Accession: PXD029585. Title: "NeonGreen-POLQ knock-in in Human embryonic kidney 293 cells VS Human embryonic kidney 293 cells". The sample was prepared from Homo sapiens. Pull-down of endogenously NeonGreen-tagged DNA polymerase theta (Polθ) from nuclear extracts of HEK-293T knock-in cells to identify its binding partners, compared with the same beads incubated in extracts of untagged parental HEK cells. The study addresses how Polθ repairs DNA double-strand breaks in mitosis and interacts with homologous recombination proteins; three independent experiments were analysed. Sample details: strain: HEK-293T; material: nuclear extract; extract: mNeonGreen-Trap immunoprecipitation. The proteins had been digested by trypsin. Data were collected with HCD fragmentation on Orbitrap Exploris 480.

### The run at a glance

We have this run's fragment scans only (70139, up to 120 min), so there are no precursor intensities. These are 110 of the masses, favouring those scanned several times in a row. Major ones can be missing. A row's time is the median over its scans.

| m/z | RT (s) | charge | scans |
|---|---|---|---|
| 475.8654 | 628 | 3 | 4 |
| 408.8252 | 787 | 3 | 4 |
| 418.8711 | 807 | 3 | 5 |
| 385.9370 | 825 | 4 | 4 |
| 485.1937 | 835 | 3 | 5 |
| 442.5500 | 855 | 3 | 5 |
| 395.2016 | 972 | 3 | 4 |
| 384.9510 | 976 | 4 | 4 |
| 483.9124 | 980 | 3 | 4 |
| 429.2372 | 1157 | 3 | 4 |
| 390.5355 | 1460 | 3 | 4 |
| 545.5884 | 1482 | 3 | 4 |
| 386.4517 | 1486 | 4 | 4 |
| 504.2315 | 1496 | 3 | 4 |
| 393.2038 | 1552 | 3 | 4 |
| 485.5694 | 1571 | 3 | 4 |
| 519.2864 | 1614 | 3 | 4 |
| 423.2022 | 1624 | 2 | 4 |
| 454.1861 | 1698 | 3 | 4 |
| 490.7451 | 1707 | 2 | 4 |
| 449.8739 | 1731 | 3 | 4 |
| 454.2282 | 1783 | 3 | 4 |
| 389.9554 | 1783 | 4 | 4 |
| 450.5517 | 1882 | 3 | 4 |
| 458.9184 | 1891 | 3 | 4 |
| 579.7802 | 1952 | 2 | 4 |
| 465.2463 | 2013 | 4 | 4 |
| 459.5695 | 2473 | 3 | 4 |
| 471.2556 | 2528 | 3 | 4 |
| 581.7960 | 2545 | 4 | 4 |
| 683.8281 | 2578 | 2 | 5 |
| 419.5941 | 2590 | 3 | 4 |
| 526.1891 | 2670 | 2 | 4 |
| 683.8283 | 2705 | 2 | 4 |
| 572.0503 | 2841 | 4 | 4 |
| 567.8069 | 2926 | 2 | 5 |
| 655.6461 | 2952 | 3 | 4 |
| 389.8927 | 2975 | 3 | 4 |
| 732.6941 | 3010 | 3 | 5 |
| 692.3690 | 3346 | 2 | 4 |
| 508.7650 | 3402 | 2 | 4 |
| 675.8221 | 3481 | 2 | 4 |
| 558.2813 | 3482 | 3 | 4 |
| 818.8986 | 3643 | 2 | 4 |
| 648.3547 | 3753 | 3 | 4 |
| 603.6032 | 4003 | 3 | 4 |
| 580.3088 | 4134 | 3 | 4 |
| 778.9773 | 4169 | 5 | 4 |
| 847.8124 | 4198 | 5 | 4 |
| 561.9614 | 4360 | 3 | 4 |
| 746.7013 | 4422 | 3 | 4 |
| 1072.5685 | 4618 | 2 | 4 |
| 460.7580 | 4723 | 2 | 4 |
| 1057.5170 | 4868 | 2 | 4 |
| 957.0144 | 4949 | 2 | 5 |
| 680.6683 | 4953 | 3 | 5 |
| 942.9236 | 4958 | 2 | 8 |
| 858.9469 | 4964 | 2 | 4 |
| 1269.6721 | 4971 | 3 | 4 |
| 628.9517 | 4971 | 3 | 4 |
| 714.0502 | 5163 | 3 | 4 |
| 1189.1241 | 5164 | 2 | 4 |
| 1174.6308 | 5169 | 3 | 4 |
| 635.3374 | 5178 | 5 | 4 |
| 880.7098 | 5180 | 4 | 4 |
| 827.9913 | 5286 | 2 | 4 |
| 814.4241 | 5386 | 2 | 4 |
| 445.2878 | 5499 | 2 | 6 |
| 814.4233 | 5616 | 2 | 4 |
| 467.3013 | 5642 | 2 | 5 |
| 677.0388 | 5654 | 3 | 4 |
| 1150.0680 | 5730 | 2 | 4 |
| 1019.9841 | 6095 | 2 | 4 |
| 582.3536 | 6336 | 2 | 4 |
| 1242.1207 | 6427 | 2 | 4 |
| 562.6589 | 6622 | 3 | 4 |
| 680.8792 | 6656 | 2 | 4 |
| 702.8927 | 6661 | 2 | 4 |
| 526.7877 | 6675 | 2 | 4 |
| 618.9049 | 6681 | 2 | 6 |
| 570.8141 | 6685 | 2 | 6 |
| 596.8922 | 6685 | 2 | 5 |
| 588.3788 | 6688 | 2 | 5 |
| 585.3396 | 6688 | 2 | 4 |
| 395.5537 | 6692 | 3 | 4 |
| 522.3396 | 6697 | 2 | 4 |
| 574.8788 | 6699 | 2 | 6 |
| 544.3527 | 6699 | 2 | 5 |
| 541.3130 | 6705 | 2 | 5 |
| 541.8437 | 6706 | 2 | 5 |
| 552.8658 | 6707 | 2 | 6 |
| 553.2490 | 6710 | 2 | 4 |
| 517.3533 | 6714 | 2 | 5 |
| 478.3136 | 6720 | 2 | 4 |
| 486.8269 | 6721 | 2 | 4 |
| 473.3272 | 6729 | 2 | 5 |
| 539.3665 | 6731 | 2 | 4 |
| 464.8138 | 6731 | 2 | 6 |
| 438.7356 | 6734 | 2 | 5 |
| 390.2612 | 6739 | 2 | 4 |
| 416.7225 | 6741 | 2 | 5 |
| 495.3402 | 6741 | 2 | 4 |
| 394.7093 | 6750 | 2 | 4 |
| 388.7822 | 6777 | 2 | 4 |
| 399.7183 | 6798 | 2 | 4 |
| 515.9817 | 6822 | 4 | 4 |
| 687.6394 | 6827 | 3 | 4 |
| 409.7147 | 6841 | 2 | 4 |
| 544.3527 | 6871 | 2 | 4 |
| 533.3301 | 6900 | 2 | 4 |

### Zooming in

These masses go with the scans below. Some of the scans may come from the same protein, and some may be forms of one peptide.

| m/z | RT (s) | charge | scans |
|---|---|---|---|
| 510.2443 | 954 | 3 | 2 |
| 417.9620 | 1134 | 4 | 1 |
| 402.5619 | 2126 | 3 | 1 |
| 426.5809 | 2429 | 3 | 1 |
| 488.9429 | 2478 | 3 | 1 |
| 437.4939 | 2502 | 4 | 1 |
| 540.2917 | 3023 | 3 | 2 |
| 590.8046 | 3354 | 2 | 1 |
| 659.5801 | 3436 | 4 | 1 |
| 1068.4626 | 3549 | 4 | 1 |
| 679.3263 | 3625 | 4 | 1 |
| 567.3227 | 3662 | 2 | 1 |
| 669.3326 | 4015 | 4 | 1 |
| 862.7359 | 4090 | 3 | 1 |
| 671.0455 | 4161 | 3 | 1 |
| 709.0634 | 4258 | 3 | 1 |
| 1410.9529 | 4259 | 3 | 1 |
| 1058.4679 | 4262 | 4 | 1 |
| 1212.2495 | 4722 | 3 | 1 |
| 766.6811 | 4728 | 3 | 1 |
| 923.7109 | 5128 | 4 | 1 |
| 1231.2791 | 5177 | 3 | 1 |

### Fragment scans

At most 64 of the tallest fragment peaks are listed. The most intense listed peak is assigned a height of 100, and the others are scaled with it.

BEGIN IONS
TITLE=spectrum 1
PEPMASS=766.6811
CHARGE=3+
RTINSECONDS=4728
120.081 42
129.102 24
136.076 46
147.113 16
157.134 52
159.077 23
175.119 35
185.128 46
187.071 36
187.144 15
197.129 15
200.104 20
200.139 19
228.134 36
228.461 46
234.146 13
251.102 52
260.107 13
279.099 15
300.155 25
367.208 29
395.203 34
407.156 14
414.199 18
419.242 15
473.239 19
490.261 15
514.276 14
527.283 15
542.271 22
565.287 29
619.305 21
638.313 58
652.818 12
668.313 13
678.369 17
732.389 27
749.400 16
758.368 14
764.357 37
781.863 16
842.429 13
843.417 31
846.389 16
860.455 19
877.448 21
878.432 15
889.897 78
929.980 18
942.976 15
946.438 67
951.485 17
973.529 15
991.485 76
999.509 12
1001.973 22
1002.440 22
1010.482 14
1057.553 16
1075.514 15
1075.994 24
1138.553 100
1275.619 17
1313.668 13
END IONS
Proposed sequence: DYQLSEEEARIEALCDEER (very likely)
Interpreted peaks: 136.076 = imm. Y | 175.119 = y1 | 251.102 = a2 | 279.099 = b2 | 407.156 = b3 | 652.818 = y11^2 | 781.863 = y13^2 | 846.389 = y14^2 | 889.897 = y15^2 | 946.438 = y16^2 | 1010.482 = y17^2

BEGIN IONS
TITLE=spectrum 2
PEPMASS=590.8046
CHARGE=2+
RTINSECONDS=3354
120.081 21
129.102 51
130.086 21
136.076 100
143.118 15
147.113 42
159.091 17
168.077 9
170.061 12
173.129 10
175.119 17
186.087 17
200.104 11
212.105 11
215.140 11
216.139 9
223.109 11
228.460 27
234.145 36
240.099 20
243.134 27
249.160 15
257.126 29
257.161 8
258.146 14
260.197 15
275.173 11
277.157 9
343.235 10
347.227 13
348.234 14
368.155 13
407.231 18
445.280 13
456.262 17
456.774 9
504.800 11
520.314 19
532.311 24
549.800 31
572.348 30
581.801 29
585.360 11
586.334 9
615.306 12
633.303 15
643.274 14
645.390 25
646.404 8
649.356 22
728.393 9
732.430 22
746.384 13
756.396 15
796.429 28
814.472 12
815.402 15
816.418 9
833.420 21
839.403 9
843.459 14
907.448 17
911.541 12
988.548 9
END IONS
Proposed sequence: QGAQFEIM[+15.9949]LK (near certain)
Interpreted peaks: 120.081 = imm. F | 129.102 = y1-18 | 130.086 = y1-17 | 147.113 = y1 | 168.077 = b2-18 | 186.087 = b2 | 240.099 = b3-17 | 257.126 = b3 | 260.197 = y2 | 343.235 = y3-64 | 368.155 = b4-17 | 407.231 = y3 | 520.314 = y4 | 581.801 = precursor-18^2 | 585.360 = y5-64 | 643.274 = b6-18 | 649.356 = y5 | 732.430 = y6-64 | 796.429 = y6 | 907.448 = y7-17 | 988.548 = y9-64
Probably mixed in: M[+15.9949]RLESLSYQLSGLQK, 3+, precursor 590.31. Ions: 275.173 = y2 | 445.280 = y4 | 532.311 = y5 | 633.303 = b5 | 645.390 = y6 | 746.384 = b6 | 833.420 = b7

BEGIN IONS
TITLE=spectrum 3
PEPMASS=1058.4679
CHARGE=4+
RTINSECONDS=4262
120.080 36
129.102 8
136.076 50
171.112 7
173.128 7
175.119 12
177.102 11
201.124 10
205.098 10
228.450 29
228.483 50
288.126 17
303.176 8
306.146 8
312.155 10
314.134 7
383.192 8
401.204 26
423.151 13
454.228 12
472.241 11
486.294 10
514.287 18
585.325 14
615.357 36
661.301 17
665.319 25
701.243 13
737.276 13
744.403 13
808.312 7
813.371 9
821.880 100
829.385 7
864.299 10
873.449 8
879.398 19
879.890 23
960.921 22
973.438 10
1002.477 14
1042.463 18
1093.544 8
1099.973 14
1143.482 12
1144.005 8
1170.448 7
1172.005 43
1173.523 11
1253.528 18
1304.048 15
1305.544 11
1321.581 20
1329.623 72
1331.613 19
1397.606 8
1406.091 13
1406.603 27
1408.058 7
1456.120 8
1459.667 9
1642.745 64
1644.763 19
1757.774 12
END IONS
Proposed sequence: LSEALAEDGSYNAVGFTYGSDYYDPSEPTEEEEPSKQR (near certain)
Interpreted peaks: 120.080 = imm. F | 136.076 = imm. Y | 171.112 = int AV | 173.128 = a2 | 175.119 = y1 | 177.102 = int GF-28 | 201.124 = b2 | 205.098 = int GF | 303.176 = y2 | 306.146 = int GFT | 312.155 = b3-18 | 314.134 = int PSE | 383.192 = b4-18 | 401.204 = b4 | 423.151 = int DGSY | 486.294 = a5 | 514.287 = b5 | 585.325 = b6 | 615.357 = y5 | 665.319 = y11^2 | 744.403 = y6 | 813.371 = y14-17^2 | 821.880 = y14^2 | 829.385 = b8 | 873.449 = y7 | 879.398 = y15^2 | 960.921 = y16^2 | 973.438 = b10 | 1002.477 = y8 | 1042.463 = y17^2 | 1099.973 = y18^2 | 1143.482 = y19^2 | 1172.005 = y20^2 | 1253.528 = y21^2 | 1304.048 = y22^2 | 1321.581 = b13 | 1329.623 = y11 | 1397.606 = y24-17^2 | 1406.091 = y24^2 | 1406.603 = y24^2 isotope | 1459.667 = b15-18 | 1642.745 = y14 | 1757.774 = y15

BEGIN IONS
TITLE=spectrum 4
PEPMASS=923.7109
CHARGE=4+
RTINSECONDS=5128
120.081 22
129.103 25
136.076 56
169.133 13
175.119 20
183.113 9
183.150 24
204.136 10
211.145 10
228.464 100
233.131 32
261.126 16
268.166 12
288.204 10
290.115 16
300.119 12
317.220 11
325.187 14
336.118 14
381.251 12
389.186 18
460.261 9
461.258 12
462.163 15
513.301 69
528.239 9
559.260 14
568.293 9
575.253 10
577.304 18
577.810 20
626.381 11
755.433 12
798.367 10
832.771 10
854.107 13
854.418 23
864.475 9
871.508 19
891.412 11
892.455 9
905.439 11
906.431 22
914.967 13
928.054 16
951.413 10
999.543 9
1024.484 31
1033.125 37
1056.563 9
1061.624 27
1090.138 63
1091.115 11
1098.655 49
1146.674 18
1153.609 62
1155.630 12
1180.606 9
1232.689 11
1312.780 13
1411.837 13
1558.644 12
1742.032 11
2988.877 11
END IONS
Proposed sequence: EKNEAENLEENEEPFVAPLGLSVPSDVELPPTAK (toss-up)
Interpreted peaks: 120.081 = imm. F | 129.103 = y1-18 | 513.301 = y5 | 568.293 = y11-18^2 | 577.304 = y11^2 | 577.810 = y11^2 isotope | 626.381 = y6 | 755.433 = y7 | 951.413 = b16^2 | 1056.563 = y10 | 1153.609 = y11 | 1558.644 = b13

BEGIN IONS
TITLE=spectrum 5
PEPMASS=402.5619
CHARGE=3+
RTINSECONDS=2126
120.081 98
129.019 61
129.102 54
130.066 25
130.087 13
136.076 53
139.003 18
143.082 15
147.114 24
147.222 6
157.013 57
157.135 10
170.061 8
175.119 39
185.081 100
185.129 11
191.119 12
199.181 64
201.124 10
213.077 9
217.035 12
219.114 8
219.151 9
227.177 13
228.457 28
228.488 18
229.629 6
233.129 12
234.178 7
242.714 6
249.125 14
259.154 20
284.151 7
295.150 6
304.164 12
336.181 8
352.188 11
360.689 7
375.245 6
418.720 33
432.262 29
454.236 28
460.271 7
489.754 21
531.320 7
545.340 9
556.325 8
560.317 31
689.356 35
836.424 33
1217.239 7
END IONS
Proposed sequence: LIAAFEQKER with an M+1 precursor (near certain)
Interpreted peaks: 120.081 = imm. F | 175.119 = y1 | 199.181 = a2 | 227.177 = b2 | 304.164 = y2 | 336.181 = y5-18^2 | 418.720 = y6^2 | 432.262 = y3 | 454.236 = y7^2 | 489.754 = y8^2 | 560.317 = y4 | 689.356 = y5 | 836.424 = y6

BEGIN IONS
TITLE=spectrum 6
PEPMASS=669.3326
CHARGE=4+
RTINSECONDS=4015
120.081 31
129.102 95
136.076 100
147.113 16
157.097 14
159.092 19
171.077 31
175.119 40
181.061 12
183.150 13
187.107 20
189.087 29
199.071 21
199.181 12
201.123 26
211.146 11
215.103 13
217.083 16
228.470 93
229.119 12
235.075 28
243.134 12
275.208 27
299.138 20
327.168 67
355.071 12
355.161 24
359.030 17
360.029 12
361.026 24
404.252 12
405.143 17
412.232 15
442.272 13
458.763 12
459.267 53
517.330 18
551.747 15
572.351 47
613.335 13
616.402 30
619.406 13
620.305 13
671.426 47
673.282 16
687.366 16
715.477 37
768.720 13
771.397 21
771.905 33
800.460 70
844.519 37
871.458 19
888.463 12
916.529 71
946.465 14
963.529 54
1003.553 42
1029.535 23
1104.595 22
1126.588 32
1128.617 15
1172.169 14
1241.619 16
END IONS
Proposed sequence: ESGVAGDPWKEETDTDLEVVLEKK (very likely)
Interpreted peaks: 129.102 = y1-18 | 147.113 = y1 | 159.092 = imm. W | 189.087 = a2 | 199.071 = b2-18 | 217.083 = b2 | 275.208 = y2 | 355.161 = b4-18 | 404.252 = y3 | 517.330 = y4 | 616.402 = y5 | 715.477 = y6 | 844.519 = y7 | 888.463 = y15^2

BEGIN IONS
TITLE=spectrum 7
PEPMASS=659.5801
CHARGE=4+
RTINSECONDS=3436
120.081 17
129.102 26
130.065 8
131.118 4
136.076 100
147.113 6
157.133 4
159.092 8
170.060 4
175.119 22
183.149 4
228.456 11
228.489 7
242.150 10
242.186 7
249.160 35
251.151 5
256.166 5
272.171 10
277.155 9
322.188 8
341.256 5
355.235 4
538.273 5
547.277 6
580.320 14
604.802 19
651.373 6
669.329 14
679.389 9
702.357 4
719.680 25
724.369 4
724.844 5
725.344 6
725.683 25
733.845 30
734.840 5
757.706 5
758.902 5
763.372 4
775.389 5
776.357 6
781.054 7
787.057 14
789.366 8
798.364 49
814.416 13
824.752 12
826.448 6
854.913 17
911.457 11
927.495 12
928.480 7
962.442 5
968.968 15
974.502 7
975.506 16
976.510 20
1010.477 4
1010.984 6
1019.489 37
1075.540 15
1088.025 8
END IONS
Proposed sequence: YLALHTDLLEEEARQEEEYKR (near certain)
Interpreted peaks: 136.076 = imm. Y | 175.119 = y1 | 249.160 = a2 | 251.151 = int LH | 277.155 = b2 | 322.188 = int ALH | 580.320 = b5-18 | 604.802 = y9^2 | 669.329 = y10^2 | 724.369 = y5 | 724.844 = y11-18^2 | 725.344 = y11-17^2 | 725.683 = y17^3 | 733.845 = y11^2 | 763.372 = y18^3 | 787.057 = y19^3 | 789.366 = y12-18^2 | 798.364 = y12^2 | 814.416 = b7 | 824.752 = y20^3 | 854.913 = y13^2 | 911.457 = y14^2 | 927.495 = b8 | 968.968 = y15^2 | 1010.477 = y16-18^2 | 1010.984 = y16-17^2 | 1019.489 = y16^2 | 1088.025 = y17^2

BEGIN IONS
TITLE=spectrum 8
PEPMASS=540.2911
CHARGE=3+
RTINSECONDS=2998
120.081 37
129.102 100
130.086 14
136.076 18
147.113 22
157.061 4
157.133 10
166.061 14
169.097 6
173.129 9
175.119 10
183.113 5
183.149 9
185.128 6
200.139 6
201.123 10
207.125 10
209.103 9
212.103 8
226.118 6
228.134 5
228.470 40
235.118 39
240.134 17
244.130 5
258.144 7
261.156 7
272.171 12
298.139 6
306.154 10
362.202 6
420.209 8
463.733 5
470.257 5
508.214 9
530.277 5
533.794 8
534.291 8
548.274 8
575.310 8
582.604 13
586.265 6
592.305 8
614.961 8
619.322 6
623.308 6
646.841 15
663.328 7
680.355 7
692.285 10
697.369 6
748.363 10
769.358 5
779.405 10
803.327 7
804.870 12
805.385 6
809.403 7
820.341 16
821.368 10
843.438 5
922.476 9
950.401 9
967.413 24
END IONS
Proposed sequence: KQVFGHLEFLSGEK (very likely)
Interpreted peaks: 120.081 = b2-18^2 | 129.102 = y1-18 | 130.086 = y1-17 | 147.113 = y1 | 240.134 = b2-17 | 258.144 = y2-18 | 420.209 = y4 | 470.257 = b8^2 | 530.277 = y9^2 | 534.291 = precursor-18^3 | 623.308 = y11-18^2 | 663.328 = y6-17 | 680.355 = y6 | 697.369 = b6 | 809.403 = y7 | 922.476 = y8

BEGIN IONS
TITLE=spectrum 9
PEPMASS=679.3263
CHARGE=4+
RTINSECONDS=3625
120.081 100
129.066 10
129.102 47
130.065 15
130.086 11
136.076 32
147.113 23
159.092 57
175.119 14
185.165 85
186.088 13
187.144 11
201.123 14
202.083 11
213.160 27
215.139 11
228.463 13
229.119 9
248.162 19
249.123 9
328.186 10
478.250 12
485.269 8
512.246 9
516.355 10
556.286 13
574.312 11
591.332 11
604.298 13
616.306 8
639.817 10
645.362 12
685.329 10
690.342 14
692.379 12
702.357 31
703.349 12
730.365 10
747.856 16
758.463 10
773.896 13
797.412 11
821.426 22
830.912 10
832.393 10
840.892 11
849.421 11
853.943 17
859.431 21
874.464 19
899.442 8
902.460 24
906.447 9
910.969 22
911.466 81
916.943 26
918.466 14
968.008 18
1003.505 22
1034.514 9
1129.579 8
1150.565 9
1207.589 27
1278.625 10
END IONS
Proposed sequence: KWTGTQFGQWDTAGFENEDQKLK (near certain)
Interpreted peaks: 120.081 = imm. F | 129.102 = y1-18 | 130.086 = y1-17 | 147.113 = y1 | 159.092 = imm. W | 485.269 = int DQKL | 516.355 = y4 | 556.286 = b5-18 | 604.298 = y10^2 | 639.817 = y11^2 | 685.329 = b6-17 | 690.342 = y12^2 | 702.357 = b6 | 747.856 = y13^2 | 832.393 = b7-17 | 840.892 = y14^2 | 849.421 = b7 | 874.464 = y7 | 906.447 = b8 | 1003.505 = y8 | 1034.514 = b9 | 1150.565 = y9 | 1207.589 = y10 | 1278.625 = y11
Probably mixed in: VIDLTRNEATVETLTETK, 3+, precursor 678.36. Ions: 213.160 = b2 | 248.162 = y2 | 328.186 = b3 | 478.250 = y4 | 591.332 = y5 | 692.379 = y6 | 821.426 = y7

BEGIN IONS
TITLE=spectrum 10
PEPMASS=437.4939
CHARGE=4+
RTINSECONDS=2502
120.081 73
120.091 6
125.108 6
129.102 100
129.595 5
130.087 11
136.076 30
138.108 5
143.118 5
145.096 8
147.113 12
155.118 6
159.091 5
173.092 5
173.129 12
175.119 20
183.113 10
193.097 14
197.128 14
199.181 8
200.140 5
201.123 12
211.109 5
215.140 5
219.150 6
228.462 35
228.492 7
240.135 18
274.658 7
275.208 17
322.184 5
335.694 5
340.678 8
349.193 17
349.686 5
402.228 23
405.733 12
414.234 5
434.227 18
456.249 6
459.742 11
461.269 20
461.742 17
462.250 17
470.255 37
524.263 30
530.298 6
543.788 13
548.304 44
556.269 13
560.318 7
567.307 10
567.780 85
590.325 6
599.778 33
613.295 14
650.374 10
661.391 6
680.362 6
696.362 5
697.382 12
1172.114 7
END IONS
Compared with scan 8, this peptide measures about 128.10 Da heavier. The peaks in common include that scan's b6, b8^2 and y1. Moved by the same mass: that scan's y4 to 548.304 (y5 here).
Proposed sequence: KQVFGHLEFLSGEKK (near certain)
Interpreted peaks: 120.081 = b2-18^2 | 129.102 = y1-18 | 129.595 = y2-17^2 | 130.087 = y1-17 | 138.108 = y2^2 | 147.113 = y1 | 240.135 = b2-17 | 274.658 = y5^2 | 275.208 = y2 | 340.678 = b6-17^2 | 349.193 = b6^2 | 405.733 = b7^2 | 461.269 = y4 | 461.742 = b8-17^2 | 470.255 = b8^2 | 530.298 = y5-18 | 543.788 = b9^2 | 548.304 = y5 | 560.318 = b5 | 661.391 = y6 | 680.362 = b6-17 | 696.362 = y12^2 | 697.382 = b6

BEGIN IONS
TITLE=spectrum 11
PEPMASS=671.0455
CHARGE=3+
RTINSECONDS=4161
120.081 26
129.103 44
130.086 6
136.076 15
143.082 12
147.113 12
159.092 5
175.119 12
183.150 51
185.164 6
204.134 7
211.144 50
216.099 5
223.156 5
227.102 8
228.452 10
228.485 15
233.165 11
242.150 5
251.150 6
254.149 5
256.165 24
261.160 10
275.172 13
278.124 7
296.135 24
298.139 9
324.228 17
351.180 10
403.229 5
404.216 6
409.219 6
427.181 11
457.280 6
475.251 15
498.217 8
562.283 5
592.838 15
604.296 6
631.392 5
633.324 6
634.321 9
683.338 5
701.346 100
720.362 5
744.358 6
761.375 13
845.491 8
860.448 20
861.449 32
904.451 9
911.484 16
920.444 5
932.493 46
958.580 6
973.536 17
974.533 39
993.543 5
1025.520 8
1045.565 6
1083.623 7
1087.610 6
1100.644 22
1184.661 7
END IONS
Proposed sequence: AALFLQTLKNPLPEAEAGK (near certain)
Interpreted peaks: 120.081 = imm. F | 129.103 = y1-18 | 130.086 = y1-17 | 143.082 = b2 | 147.113 = y1 | 204.134 = y2 | 256.165 = b3 | 275.172 = y3 | 298.139 = int PEA | 351.180 = y7^2 | 403.229 = b4 | 404.216 = y4 | 427.181 = int PEAE | 457.280 = int TLKN | 475.251 = y5 | 498.217 = int PEAEA | 604.296 = y6 | 683.338 = y7-18 | 701.346 = y7 | 911.484 = y9 | 1025.520 = y10 | 1083.623 = b10-17 | 1100.644 = b10

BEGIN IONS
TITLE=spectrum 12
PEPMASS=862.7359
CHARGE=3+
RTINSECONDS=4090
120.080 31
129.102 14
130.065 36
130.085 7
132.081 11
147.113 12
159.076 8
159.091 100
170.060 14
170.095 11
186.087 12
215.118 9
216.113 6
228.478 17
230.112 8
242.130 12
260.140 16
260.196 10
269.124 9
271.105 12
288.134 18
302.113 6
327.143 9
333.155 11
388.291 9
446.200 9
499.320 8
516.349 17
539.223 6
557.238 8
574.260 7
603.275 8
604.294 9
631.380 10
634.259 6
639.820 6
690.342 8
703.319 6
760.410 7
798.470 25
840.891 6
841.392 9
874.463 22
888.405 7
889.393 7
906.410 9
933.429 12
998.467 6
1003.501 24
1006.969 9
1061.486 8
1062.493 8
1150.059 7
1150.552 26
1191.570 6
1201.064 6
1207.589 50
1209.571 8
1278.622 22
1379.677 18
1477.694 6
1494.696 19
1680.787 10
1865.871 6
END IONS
Relative to scan 9, this peptide measures about 128.09 Da lighter. The peaks in common include scan 9's y8, y9, y10, y10^2, y11, y11^2, y12^2 and y14^2. Shifted by that mass: that scan's b6 to 574.260 (b5 here), b9 to 906.410 (b8 here).
Proposed sequence: WTGTQFGQWDTAGFENEDQKLK (near certain)
Interpreted peaks: 120.080 = imm. F | 129.102 = y1-18 | 130.085 = y1-17 | 147.113 = y1 | 159.076 = int TG | 159.091 = imm. W | 186.087 = int GQ | 230.112 = int TQ | 260.140 = a2 | 260.196 = y2 | 288.134 = b2 | 302.113 = int WD | 327.143 = b3-18 | 333.155 = int QFG | 388.291 = y3 | 446.200 = b4 | 499.320 = y4-17 | 516.349 = y4 | 557.238 = b5-17 | 574.260 = b5 | 604.294 = y10^2 | 631.380 = y5 | 639.820 = y11^2 | 690.342 = y12^2 | 703.319 = b6-18 | 760.410 = y6 | 840.891 = y14^2 | 841.392 = y14^2 isotope | 874.463 = y7 | 888.405 = b8-18 | 889.393 = b8-17 | 906.410 = b8 | 933.429 = y16^2 | 998.467 = y17-17^2 | 1003.501 = y8 | 1006.969 = y17^2 | 1062.493 = y18-17^2 | 1150.552 = y9 | 1191.570 = y21-18^2 | 1207.589 = y10 | 1278.622 = y11 | 1379.677 = y12 | 1477.694 = y13-17 | 1494.696 = y13 | 1680.787 = y14 | 1865.871 = y16

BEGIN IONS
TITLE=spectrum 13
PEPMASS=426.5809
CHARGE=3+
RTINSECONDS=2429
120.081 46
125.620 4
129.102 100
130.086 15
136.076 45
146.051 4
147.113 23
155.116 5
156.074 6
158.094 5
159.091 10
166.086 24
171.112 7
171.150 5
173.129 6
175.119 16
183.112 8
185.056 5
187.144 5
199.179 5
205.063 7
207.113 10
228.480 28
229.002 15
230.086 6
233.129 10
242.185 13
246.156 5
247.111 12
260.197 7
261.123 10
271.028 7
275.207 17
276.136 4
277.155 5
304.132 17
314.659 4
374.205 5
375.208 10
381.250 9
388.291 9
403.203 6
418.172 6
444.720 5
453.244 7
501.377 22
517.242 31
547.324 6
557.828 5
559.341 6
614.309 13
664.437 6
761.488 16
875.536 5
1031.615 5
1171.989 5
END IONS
Proposed sequence: VM[+15.9949]GVNPYILKK (near certain)
Interpreted peaks: 129.102 = y1-18 | 130.086 = y1-17 | 136.076 = imm. Y | 147.113 = y1 | 183.112 = b2-64 | 247.111 = b2 | 275.207 = y2 | 276.136 = a3 | 304.132 = b3 | 374.205 = int PYI | 375.208 = a4 | 381.250 = y6^2 | 388.291 = y3 | 403.203 = b4 | 418.172 = int M[+15.9949]GVN | 453.244 = b5-64 | 501.377 = y4 | 517.242 = b5 | 664.437 = y5 | 761.488 = y6 | 875.536 = y7 | 1031.615 = y9

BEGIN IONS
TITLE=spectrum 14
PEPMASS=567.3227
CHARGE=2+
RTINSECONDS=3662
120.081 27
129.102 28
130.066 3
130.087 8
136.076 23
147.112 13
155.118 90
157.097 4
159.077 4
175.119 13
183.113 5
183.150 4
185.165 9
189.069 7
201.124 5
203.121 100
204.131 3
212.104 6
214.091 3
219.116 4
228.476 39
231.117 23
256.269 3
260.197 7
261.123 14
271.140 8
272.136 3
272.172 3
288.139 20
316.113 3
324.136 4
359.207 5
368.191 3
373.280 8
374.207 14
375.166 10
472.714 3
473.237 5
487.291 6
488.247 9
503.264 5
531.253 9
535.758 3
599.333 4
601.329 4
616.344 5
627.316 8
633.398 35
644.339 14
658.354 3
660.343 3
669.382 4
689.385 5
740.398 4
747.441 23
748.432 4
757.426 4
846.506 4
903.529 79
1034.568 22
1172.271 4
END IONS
Proposed sequence: VMGVNPYILK (near certain)
Interpreted peaks: 129.102 = y1-18 | 130.087 = y1-17 | 136.076 = imm. Y | 147.112 = y1 | 157.097 = int GV | 189.069 = int MG | 203.121 = a2 | 212.104 = int NP | 231.117 = b2 | 260.197 = y2 | 261.123 = int PY | 271.140 = int GVN | 288.139 = b3 | 368.191 = int GVNP | 373.280 = y3 | 374.207 = int PYI | 375.166 = int NPY | 487.291 = int PYIL | 488.247 = int NPYI | 633.398 = y5 | 747.441 = y6 | 846.506 = y7 | 903.529 = y8 | 1034.568 = y9

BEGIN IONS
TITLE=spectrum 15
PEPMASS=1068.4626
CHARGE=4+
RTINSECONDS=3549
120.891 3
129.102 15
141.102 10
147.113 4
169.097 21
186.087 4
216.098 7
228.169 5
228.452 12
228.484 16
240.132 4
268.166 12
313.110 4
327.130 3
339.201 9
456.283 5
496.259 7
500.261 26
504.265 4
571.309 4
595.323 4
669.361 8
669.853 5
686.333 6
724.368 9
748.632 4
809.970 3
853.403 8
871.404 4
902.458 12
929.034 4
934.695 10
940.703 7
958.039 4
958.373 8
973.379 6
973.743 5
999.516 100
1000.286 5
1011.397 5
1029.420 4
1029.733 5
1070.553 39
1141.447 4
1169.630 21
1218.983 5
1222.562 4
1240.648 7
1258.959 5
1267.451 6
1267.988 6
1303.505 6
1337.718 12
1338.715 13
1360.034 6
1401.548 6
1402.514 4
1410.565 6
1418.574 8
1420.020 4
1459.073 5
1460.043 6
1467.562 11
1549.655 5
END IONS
Proposed sequence: VKLDDDSDDDEESKEGQES[+79.9663]SSSAANTNPAVAPPCVVVEEK (long shot); alternatively VKLDDDSDDDEESKEGQESS[+79.9663]SSAANTNPAVAPPCVVVEEK (long shot); alternatively VKLDDDSDDDEESKEGQESSSS[+79.9663]AANTNPAVAPPCVVVEEK (long shot); alternatively VKLDDDSDDDEESKEGQESSS[+79.9663]SAANTNPAVAPPCVVVEEK (long shot)
These differ only in where the modification sits.
Interpreted peaks, taking the likeliest candidate: 129.102 = y1-18 | 141.102 = int PA-28 | 147.113 = y1 | 169.097 = int PA | 186.087 = int GQ | 216.098 = int NT | 228.169 = b2 | 268.166 = int PAV | 339.201 = int PAVA | 456.283 = b4 | 496.259 = int PPCVV | 500.261 = y9^2 | 504.265 = y4 | 571.309 = b5 | 595.323 = int PPCVVV | 669.361 = y13^2 | 686.333 = b6 | 902.458 = y8 | 940.703 = b26^3 | 999.516 = y9 | 1070.553 = y10 | 1169.630 = y11 | 1240.648 = y12 | 1258.959 = b23-17^2 | 1337.718 = y13 | 1338.715 = y13 isotope | 1360.034 = b25^2 | 1401.548 = b26-18^2 | 1410.565 = b26^2 | 1418.574 = b27-98^2 | 1459.073 = b27-17^2 | 1467.562 = b27^2

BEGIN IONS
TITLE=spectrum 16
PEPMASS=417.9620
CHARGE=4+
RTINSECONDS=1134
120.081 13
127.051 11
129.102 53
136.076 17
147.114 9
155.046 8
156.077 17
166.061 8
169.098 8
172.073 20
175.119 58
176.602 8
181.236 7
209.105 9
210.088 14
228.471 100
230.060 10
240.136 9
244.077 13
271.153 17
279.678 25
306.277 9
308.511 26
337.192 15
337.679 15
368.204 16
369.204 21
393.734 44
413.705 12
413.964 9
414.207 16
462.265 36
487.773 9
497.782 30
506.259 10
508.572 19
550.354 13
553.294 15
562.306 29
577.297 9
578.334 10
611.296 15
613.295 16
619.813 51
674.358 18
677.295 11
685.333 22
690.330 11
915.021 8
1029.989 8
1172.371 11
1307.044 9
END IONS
Proposed sequence: KGNMDEAHIDQVRR (near certain)
Interpreted peaks: 169.098 = b2-17 | 175.119 = y1 | 279.678 = y4^2 | 308.511 = y7^3 | 337.192 = y5^2 | 393.734 = y6^2 | 413.705 = precursor-17^4 | 462.265 = y7^2 | 497.782 = y8^2 | 553.294 = y9-18^2 | 562.306 = y9^2 | 619.813 = y10^2 | 685.333 = y11^2

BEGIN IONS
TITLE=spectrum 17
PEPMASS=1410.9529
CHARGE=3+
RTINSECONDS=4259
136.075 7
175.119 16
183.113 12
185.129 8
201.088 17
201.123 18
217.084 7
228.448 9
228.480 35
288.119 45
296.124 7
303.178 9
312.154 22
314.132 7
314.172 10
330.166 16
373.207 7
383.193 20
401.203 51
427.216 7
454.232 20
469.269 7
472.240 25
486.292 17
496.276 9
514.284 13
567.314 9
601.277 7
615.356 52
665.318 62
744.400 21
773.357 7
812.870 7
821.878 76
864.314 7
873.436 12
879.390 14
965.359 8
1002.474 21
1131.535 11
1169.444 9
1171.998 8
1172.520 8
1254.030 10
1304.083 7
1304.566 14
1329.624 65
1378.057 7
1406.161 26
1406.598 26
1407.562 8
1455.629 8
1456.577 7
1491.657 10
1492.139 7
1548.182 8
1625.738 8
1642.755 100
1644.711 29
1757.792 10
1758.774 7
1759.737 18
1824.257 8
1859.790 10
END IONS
The same neutral mass as scan 3, in a different charge state and at about the same time. Shared peaks include scan 3's y8, y11, y11^2, y14, y14^2, y15, y15^2 and y20^2.
Proposed sequence: LSEALAEDGSYNAVGFTYGSDYYDPSEPTEEEEPSKQR (very likely)
Interpreted peaks: 136.075 = imm. Y | 175.119 = y1 | 183.113 = b2-18 | 185.129 = int AL | 201.088 = int EA | 201.123 = b2 | 217.084 = int SE | 288.119 = int SEA | 296.124 = int PSE-18 | 303.178 = y2 | 312.154 = b3-18 | 314.132 = int PSE | 314.172 = int EAL | 330.166 = b3 | 373.207 = a4 | 383.193 = b4-18 | 401.203 = b4 | 486.292 = a5 | 496.276 = b5-18 | 514.284 = b5 | 567.314 = b6-18 | 615.356 = y5 | 665.318 = y11^2 | 744.400 = y6 | 773.357 = y13^2 | 812.870 = y14-18^2 | 821.878 = y14^2 | 873.436 = y7 | 879.390 = y15^2 | 1002.474 = y8 | 1131.535 = y9 | 1171.998 = y20^2 | 1304.566 = b13-17 | 1329.624 = y11 | 1455.629 = y25^2 | 1548.182 = y27^2 | 1625.738 = y14-17 | 1642.755 = y14 | 1757.792 = y15

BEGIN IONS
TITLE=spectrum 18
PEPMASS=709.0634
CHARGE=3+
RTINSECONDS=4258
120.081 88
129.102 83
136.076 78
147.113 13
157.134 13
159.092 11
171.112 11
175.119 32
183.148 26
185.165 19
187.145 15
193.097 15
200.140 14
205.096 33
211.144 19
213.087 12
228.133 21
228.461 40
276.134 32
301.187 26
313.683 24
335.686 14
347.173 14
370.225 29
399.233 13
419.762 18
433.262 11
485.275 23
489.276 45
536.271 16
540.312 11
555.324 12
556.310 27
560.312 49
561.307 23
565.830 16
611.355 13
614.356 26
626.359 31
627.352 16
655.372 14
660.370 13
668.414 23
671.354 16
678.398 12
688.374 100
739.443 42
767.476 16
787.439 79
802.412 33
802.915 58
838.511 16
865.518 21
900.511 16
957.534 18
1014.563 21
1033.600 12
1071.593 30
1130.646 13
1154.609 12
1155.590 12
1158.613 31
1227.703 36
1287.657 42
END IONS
Proposed sequence: FGAFALYKPPPAPLVAPSPGK (near certain)
Interpreted peaks: 120.081 = imm. F | 129.102 = y1-18 | 136.076 = imm. Y | 147.113 = y1 | 205.096 = b2 | 276.134 = b3 | 301.187 = y3 | 347.173 = int GAFA | 433.262 = y9^2 | 485.275 = y5 | 556.310 = y6 | 565.830 = y12^2 | 614.356 = y13^2 | 655.372 = y7 | 678.398 = y14^2 | 865.518 = y9 | 1033.600 = y11 | 1130.646 = y12 | 1227.703 = y13

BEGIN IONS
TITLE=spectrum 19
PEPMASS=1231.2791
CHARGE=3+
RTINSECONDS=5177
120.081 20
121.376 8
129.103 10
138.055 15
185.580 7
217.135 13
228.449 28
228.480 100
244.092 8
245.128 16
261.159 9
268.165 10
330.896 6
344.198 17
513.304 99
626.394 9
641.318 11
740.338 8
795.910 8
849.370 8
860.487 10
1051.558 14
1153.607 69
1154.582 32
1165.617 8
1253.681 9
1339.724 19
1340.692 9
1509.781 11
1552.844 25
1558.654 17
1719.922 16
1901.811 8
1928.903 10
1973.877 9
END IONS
Proposed sequence: EKNEAENLEENEEPFVAPLGLSVPSDVELPPTAK (toss-up)
Interpreted peaks: 120.081 = imm. F | 129.103 = y1-18 | 217.135 = int PF-28 | 244.092 = int NE | 245.128 = int PF | 268.165 = int VAP | 344.198 = a3 | 513.304 = y5 | 626.394 = y6 | 641.318 = int PSDVEL | 860.487 = y17^2 | 1153.607 = y11 | 1253.681 = y24^2 | 1339.724 = y13 | 1558.654 = b13 | 1719.922 = y17 | 1901.811 = b16

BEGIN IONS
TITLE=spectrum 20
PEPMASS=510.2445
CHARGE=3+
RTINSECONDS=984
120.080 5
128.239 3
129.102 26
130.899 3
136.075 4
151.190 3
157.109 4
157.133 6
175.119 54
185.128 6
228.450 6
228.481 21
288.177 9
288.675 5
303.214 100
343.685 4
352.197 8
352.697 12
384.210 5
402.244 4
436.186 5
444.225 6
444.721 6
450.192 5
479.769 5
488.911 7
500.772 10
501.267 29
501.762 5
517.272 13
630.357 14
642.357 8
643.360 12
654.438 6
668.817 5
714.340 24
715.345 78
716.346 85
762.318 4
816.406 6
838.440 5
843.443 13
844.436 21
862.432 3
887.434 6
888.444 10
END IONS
Proposed sequence: KGNM[+15.9949]DEAHIDQVR (near certain)
Interpreted peaks: 157.109 = y1-18 | 175.119 = y1 | 384.210 = y6^2 | 402.244 = y3 | 450.192 = b8^2 | 488.911 = precursor-64^3 | 517.272 = y4 | 630.357 = y5 | 762.318 = b7 | 838.440 = y7

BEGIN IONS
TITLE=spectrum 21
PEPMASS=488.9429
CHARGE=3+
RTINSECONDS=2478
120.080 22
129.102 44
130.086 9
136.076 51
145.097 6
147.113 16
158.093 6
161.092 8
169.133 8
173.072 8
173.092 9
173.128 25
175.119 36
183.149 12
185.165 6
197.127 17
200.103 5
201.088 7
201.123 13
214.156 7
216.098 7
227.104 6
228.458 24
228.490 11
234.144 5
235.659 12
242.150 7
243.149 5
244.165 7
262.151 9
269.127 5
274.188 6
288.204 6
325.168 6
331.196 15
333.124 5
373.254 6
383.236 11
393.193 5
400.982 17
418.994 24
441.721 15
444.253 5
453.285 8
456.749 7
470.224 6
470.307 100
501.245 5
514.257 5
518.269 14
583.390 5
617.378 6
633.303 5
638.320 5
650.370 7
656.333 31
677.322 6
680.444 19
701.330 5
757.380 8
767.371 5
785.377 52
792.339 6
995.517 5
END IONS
Proposed sequence: TVRSPDEPLPVVR (near certain)
Interpreted peaks: 158.093 = y1-17 | 169.133 = int PV-28 | 173.128 = a2 | 175.119 = y1 | 197.127 = int PV | 201.123 = b2 | 227.104 = int EP | 235.659 = y4^2 | 262.151 = b5-18^2 | 274.188 = y2 | 373.254 = y3 | 393.193 = b7^2 | 441.721 = b8^2 | 444.253 = b4 | 453.285 = y4-17 | 470.307 = y4 | 583.390 = y5 | 638.320 = b6-18 | 656.333 = b6 | 680.444 = y6 | 757.380 = a7 | 767.371 = b7-18 | 785.377 = b7 | 995.517 = b9

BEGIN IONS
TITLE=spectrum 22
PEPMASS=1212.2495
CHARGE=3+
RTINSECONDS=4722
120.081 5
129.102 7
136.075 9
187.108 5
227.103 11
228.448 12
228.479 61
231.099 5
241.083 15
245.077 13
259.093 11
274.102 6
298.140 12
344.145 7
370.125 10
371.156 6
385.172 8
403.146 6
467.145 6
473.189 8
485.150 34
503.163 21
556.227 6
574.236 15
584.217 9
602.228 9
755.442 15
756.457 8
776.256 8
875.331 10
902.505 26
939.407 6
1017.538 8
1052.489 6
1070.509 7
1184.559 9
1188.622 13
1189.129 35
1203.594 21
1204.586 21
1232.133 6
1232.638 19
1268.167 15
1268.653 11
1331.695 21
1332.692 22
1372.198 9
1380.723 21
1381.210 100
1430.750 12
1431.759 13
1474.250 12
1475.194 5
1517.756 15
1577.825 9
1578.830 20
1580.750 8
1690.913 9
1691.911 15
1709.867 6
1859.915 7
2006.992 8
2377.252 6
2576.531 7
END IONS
Proposed sequence: EEEDVSGEPEASPSADTTILFVKGEDFPANNIVK (very likely)
Interpreted peaks: 120.081 = imm. F | 129.102 = y1-18 | 231.099 = a2 | 241.083 = b2-18 | 259.093 = b2 | 274.102 = int SGE | 298.140 = int PEA | 344.145 = int EDV | 370.125 = b3-18 | 371.156 = int SGEP | 385.172 = int PEAS | 473.189 = int EEDV | 485.150 = b4-18 | 503.163 = b4 | 574.236 = a5 | 584.217 = b5-18 | 602.228 = b5 | 755.442 = y7 | 875.331 = b8 | 902.505 = y8 | 1017.538 = y9 | 1188.622 = y22^2 | 1189.129 = y22^2 isotope | 1203.594 = y11 | 1232.133 = y23^2 | 1331.695 = y12 | 1332.692 = y12 isotope | 1372.198 = y26-17^2 | 1380.723 = y26^2 | 1430.750 = y13 | 1431.759 = y13 isotope | 1577.825 = y14 | 1690.913 = y15 | 1691.911 = y15 isotope

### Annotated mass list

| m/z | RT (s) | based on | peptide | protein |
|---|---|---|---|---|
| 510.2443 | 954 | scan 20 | KGNM[+15.9949]DEAHIDQVR | KNOP1 |
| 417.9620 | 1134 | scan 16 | KGNMDEAHIDQVRR | KNOP1 |
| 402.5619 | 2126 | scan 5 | LIAAFEQKER with an M+1 precursor | CBX6 |
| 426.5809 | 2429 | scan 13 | VM[+15.9949]GVNPYILKK | UQCC1 |
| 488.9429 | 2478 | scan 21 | TVRSPDEPLPVVR | DDX28 |
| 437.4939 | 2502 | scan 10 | KQVFGHLEFLSGEKK | KNOP1 |
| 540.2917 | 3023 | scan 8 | KQVFGHLEFLSGEK | KNOP1 |
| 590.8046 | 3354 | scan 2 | QGAQFEIM[+15.9949]LK | SFSWAP |
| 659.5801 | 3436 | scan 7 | YLALHTDLLEEEARQEEEYKR | SFSWAP |
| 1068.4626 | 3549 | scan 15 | VKLDDDSDDDEESKEGQES[+79.9663]SSSAANTNPAVAPPCVVVEEK (only a guess) | SFSWAP, if the peptide is right |
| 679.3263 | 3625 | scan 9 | KWTGTQFGQWDTAGFENEDQKLK | KNOP1 |
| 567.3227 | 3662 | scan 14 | VMGVNPYILK | UQCC1 |
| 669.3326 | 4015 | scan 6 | ESGVAGDPWKEETDTDLEVVLEKK | KNOP1 |
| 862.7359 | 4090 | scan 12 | WTGTQFGQWDTAGFENEDQKLK | KNOP1 |
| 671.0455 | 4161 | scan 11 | AALFLQTLKNPLPEAEAGK | SFSWAP |
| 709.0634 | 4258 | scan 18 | FGAFALYKPPPAPLVAPSPGK | CBX6 |
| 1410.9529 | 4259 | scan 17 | LSEALAEDGSYNAVGFTYGSDYYDPSEPTEEEEPSKQR | SFSWAP |
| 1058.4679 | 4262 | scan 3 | LSEALAEDGSYNAVGFTYGSDYYDPSEPTEEEEPSKQR | SFSWAP |
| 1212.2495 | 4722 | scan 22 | EEEDVSGEPEASPSADTTILFVKGEDFPANNIVK | SSR1 |
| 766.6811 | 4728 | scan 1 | DYQLSEEEARIEALCDEER | SFSWAP |
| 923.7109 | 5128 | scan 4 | EKNEAENLEENEEPFVAPLGLSVPSDVELPPTAK (uncertain) | SFSWAP, if the peptide is right |
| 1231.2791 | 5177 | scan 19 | EKNEAENLEENEEPFVAPLGLSVPSDVELPPTAK (uncertain) | SFSWAP, if the peptide is right |

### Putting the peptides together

- Scans 1, 2, 3, 7, 11 and 17: 5 peptides of Splicing factor, suppressor of white-apricot homolog (SFSWAP, Q12872). These scans cover residues 96-173, 222-231 and 687-705 of its 951 residues. Scans 4, 15 and 19 may belong here too.
- Scans 5 and 18: 2 peptides of Chromobox protein homolog 6 (CBX6, O95503). These scans cover residues 53-62 and 229-249 of its 412 residues.
- Scans 6, 8, 9, 10, 12, 16 and 20: 7 peptides of Lysine-rich nucleolar protein 1 (KNOP1, Q1ED39). These scans cover residues 101-115, 296-332 and 353-375 of its 458 residues.
- Scans 13 and 14: 2 peptides of Ubiquinol-cytochrome c reductase complex assembly factor 1 (UQCC1, Q9NVA1). These scans cover residues 189-199 of its 299 residues.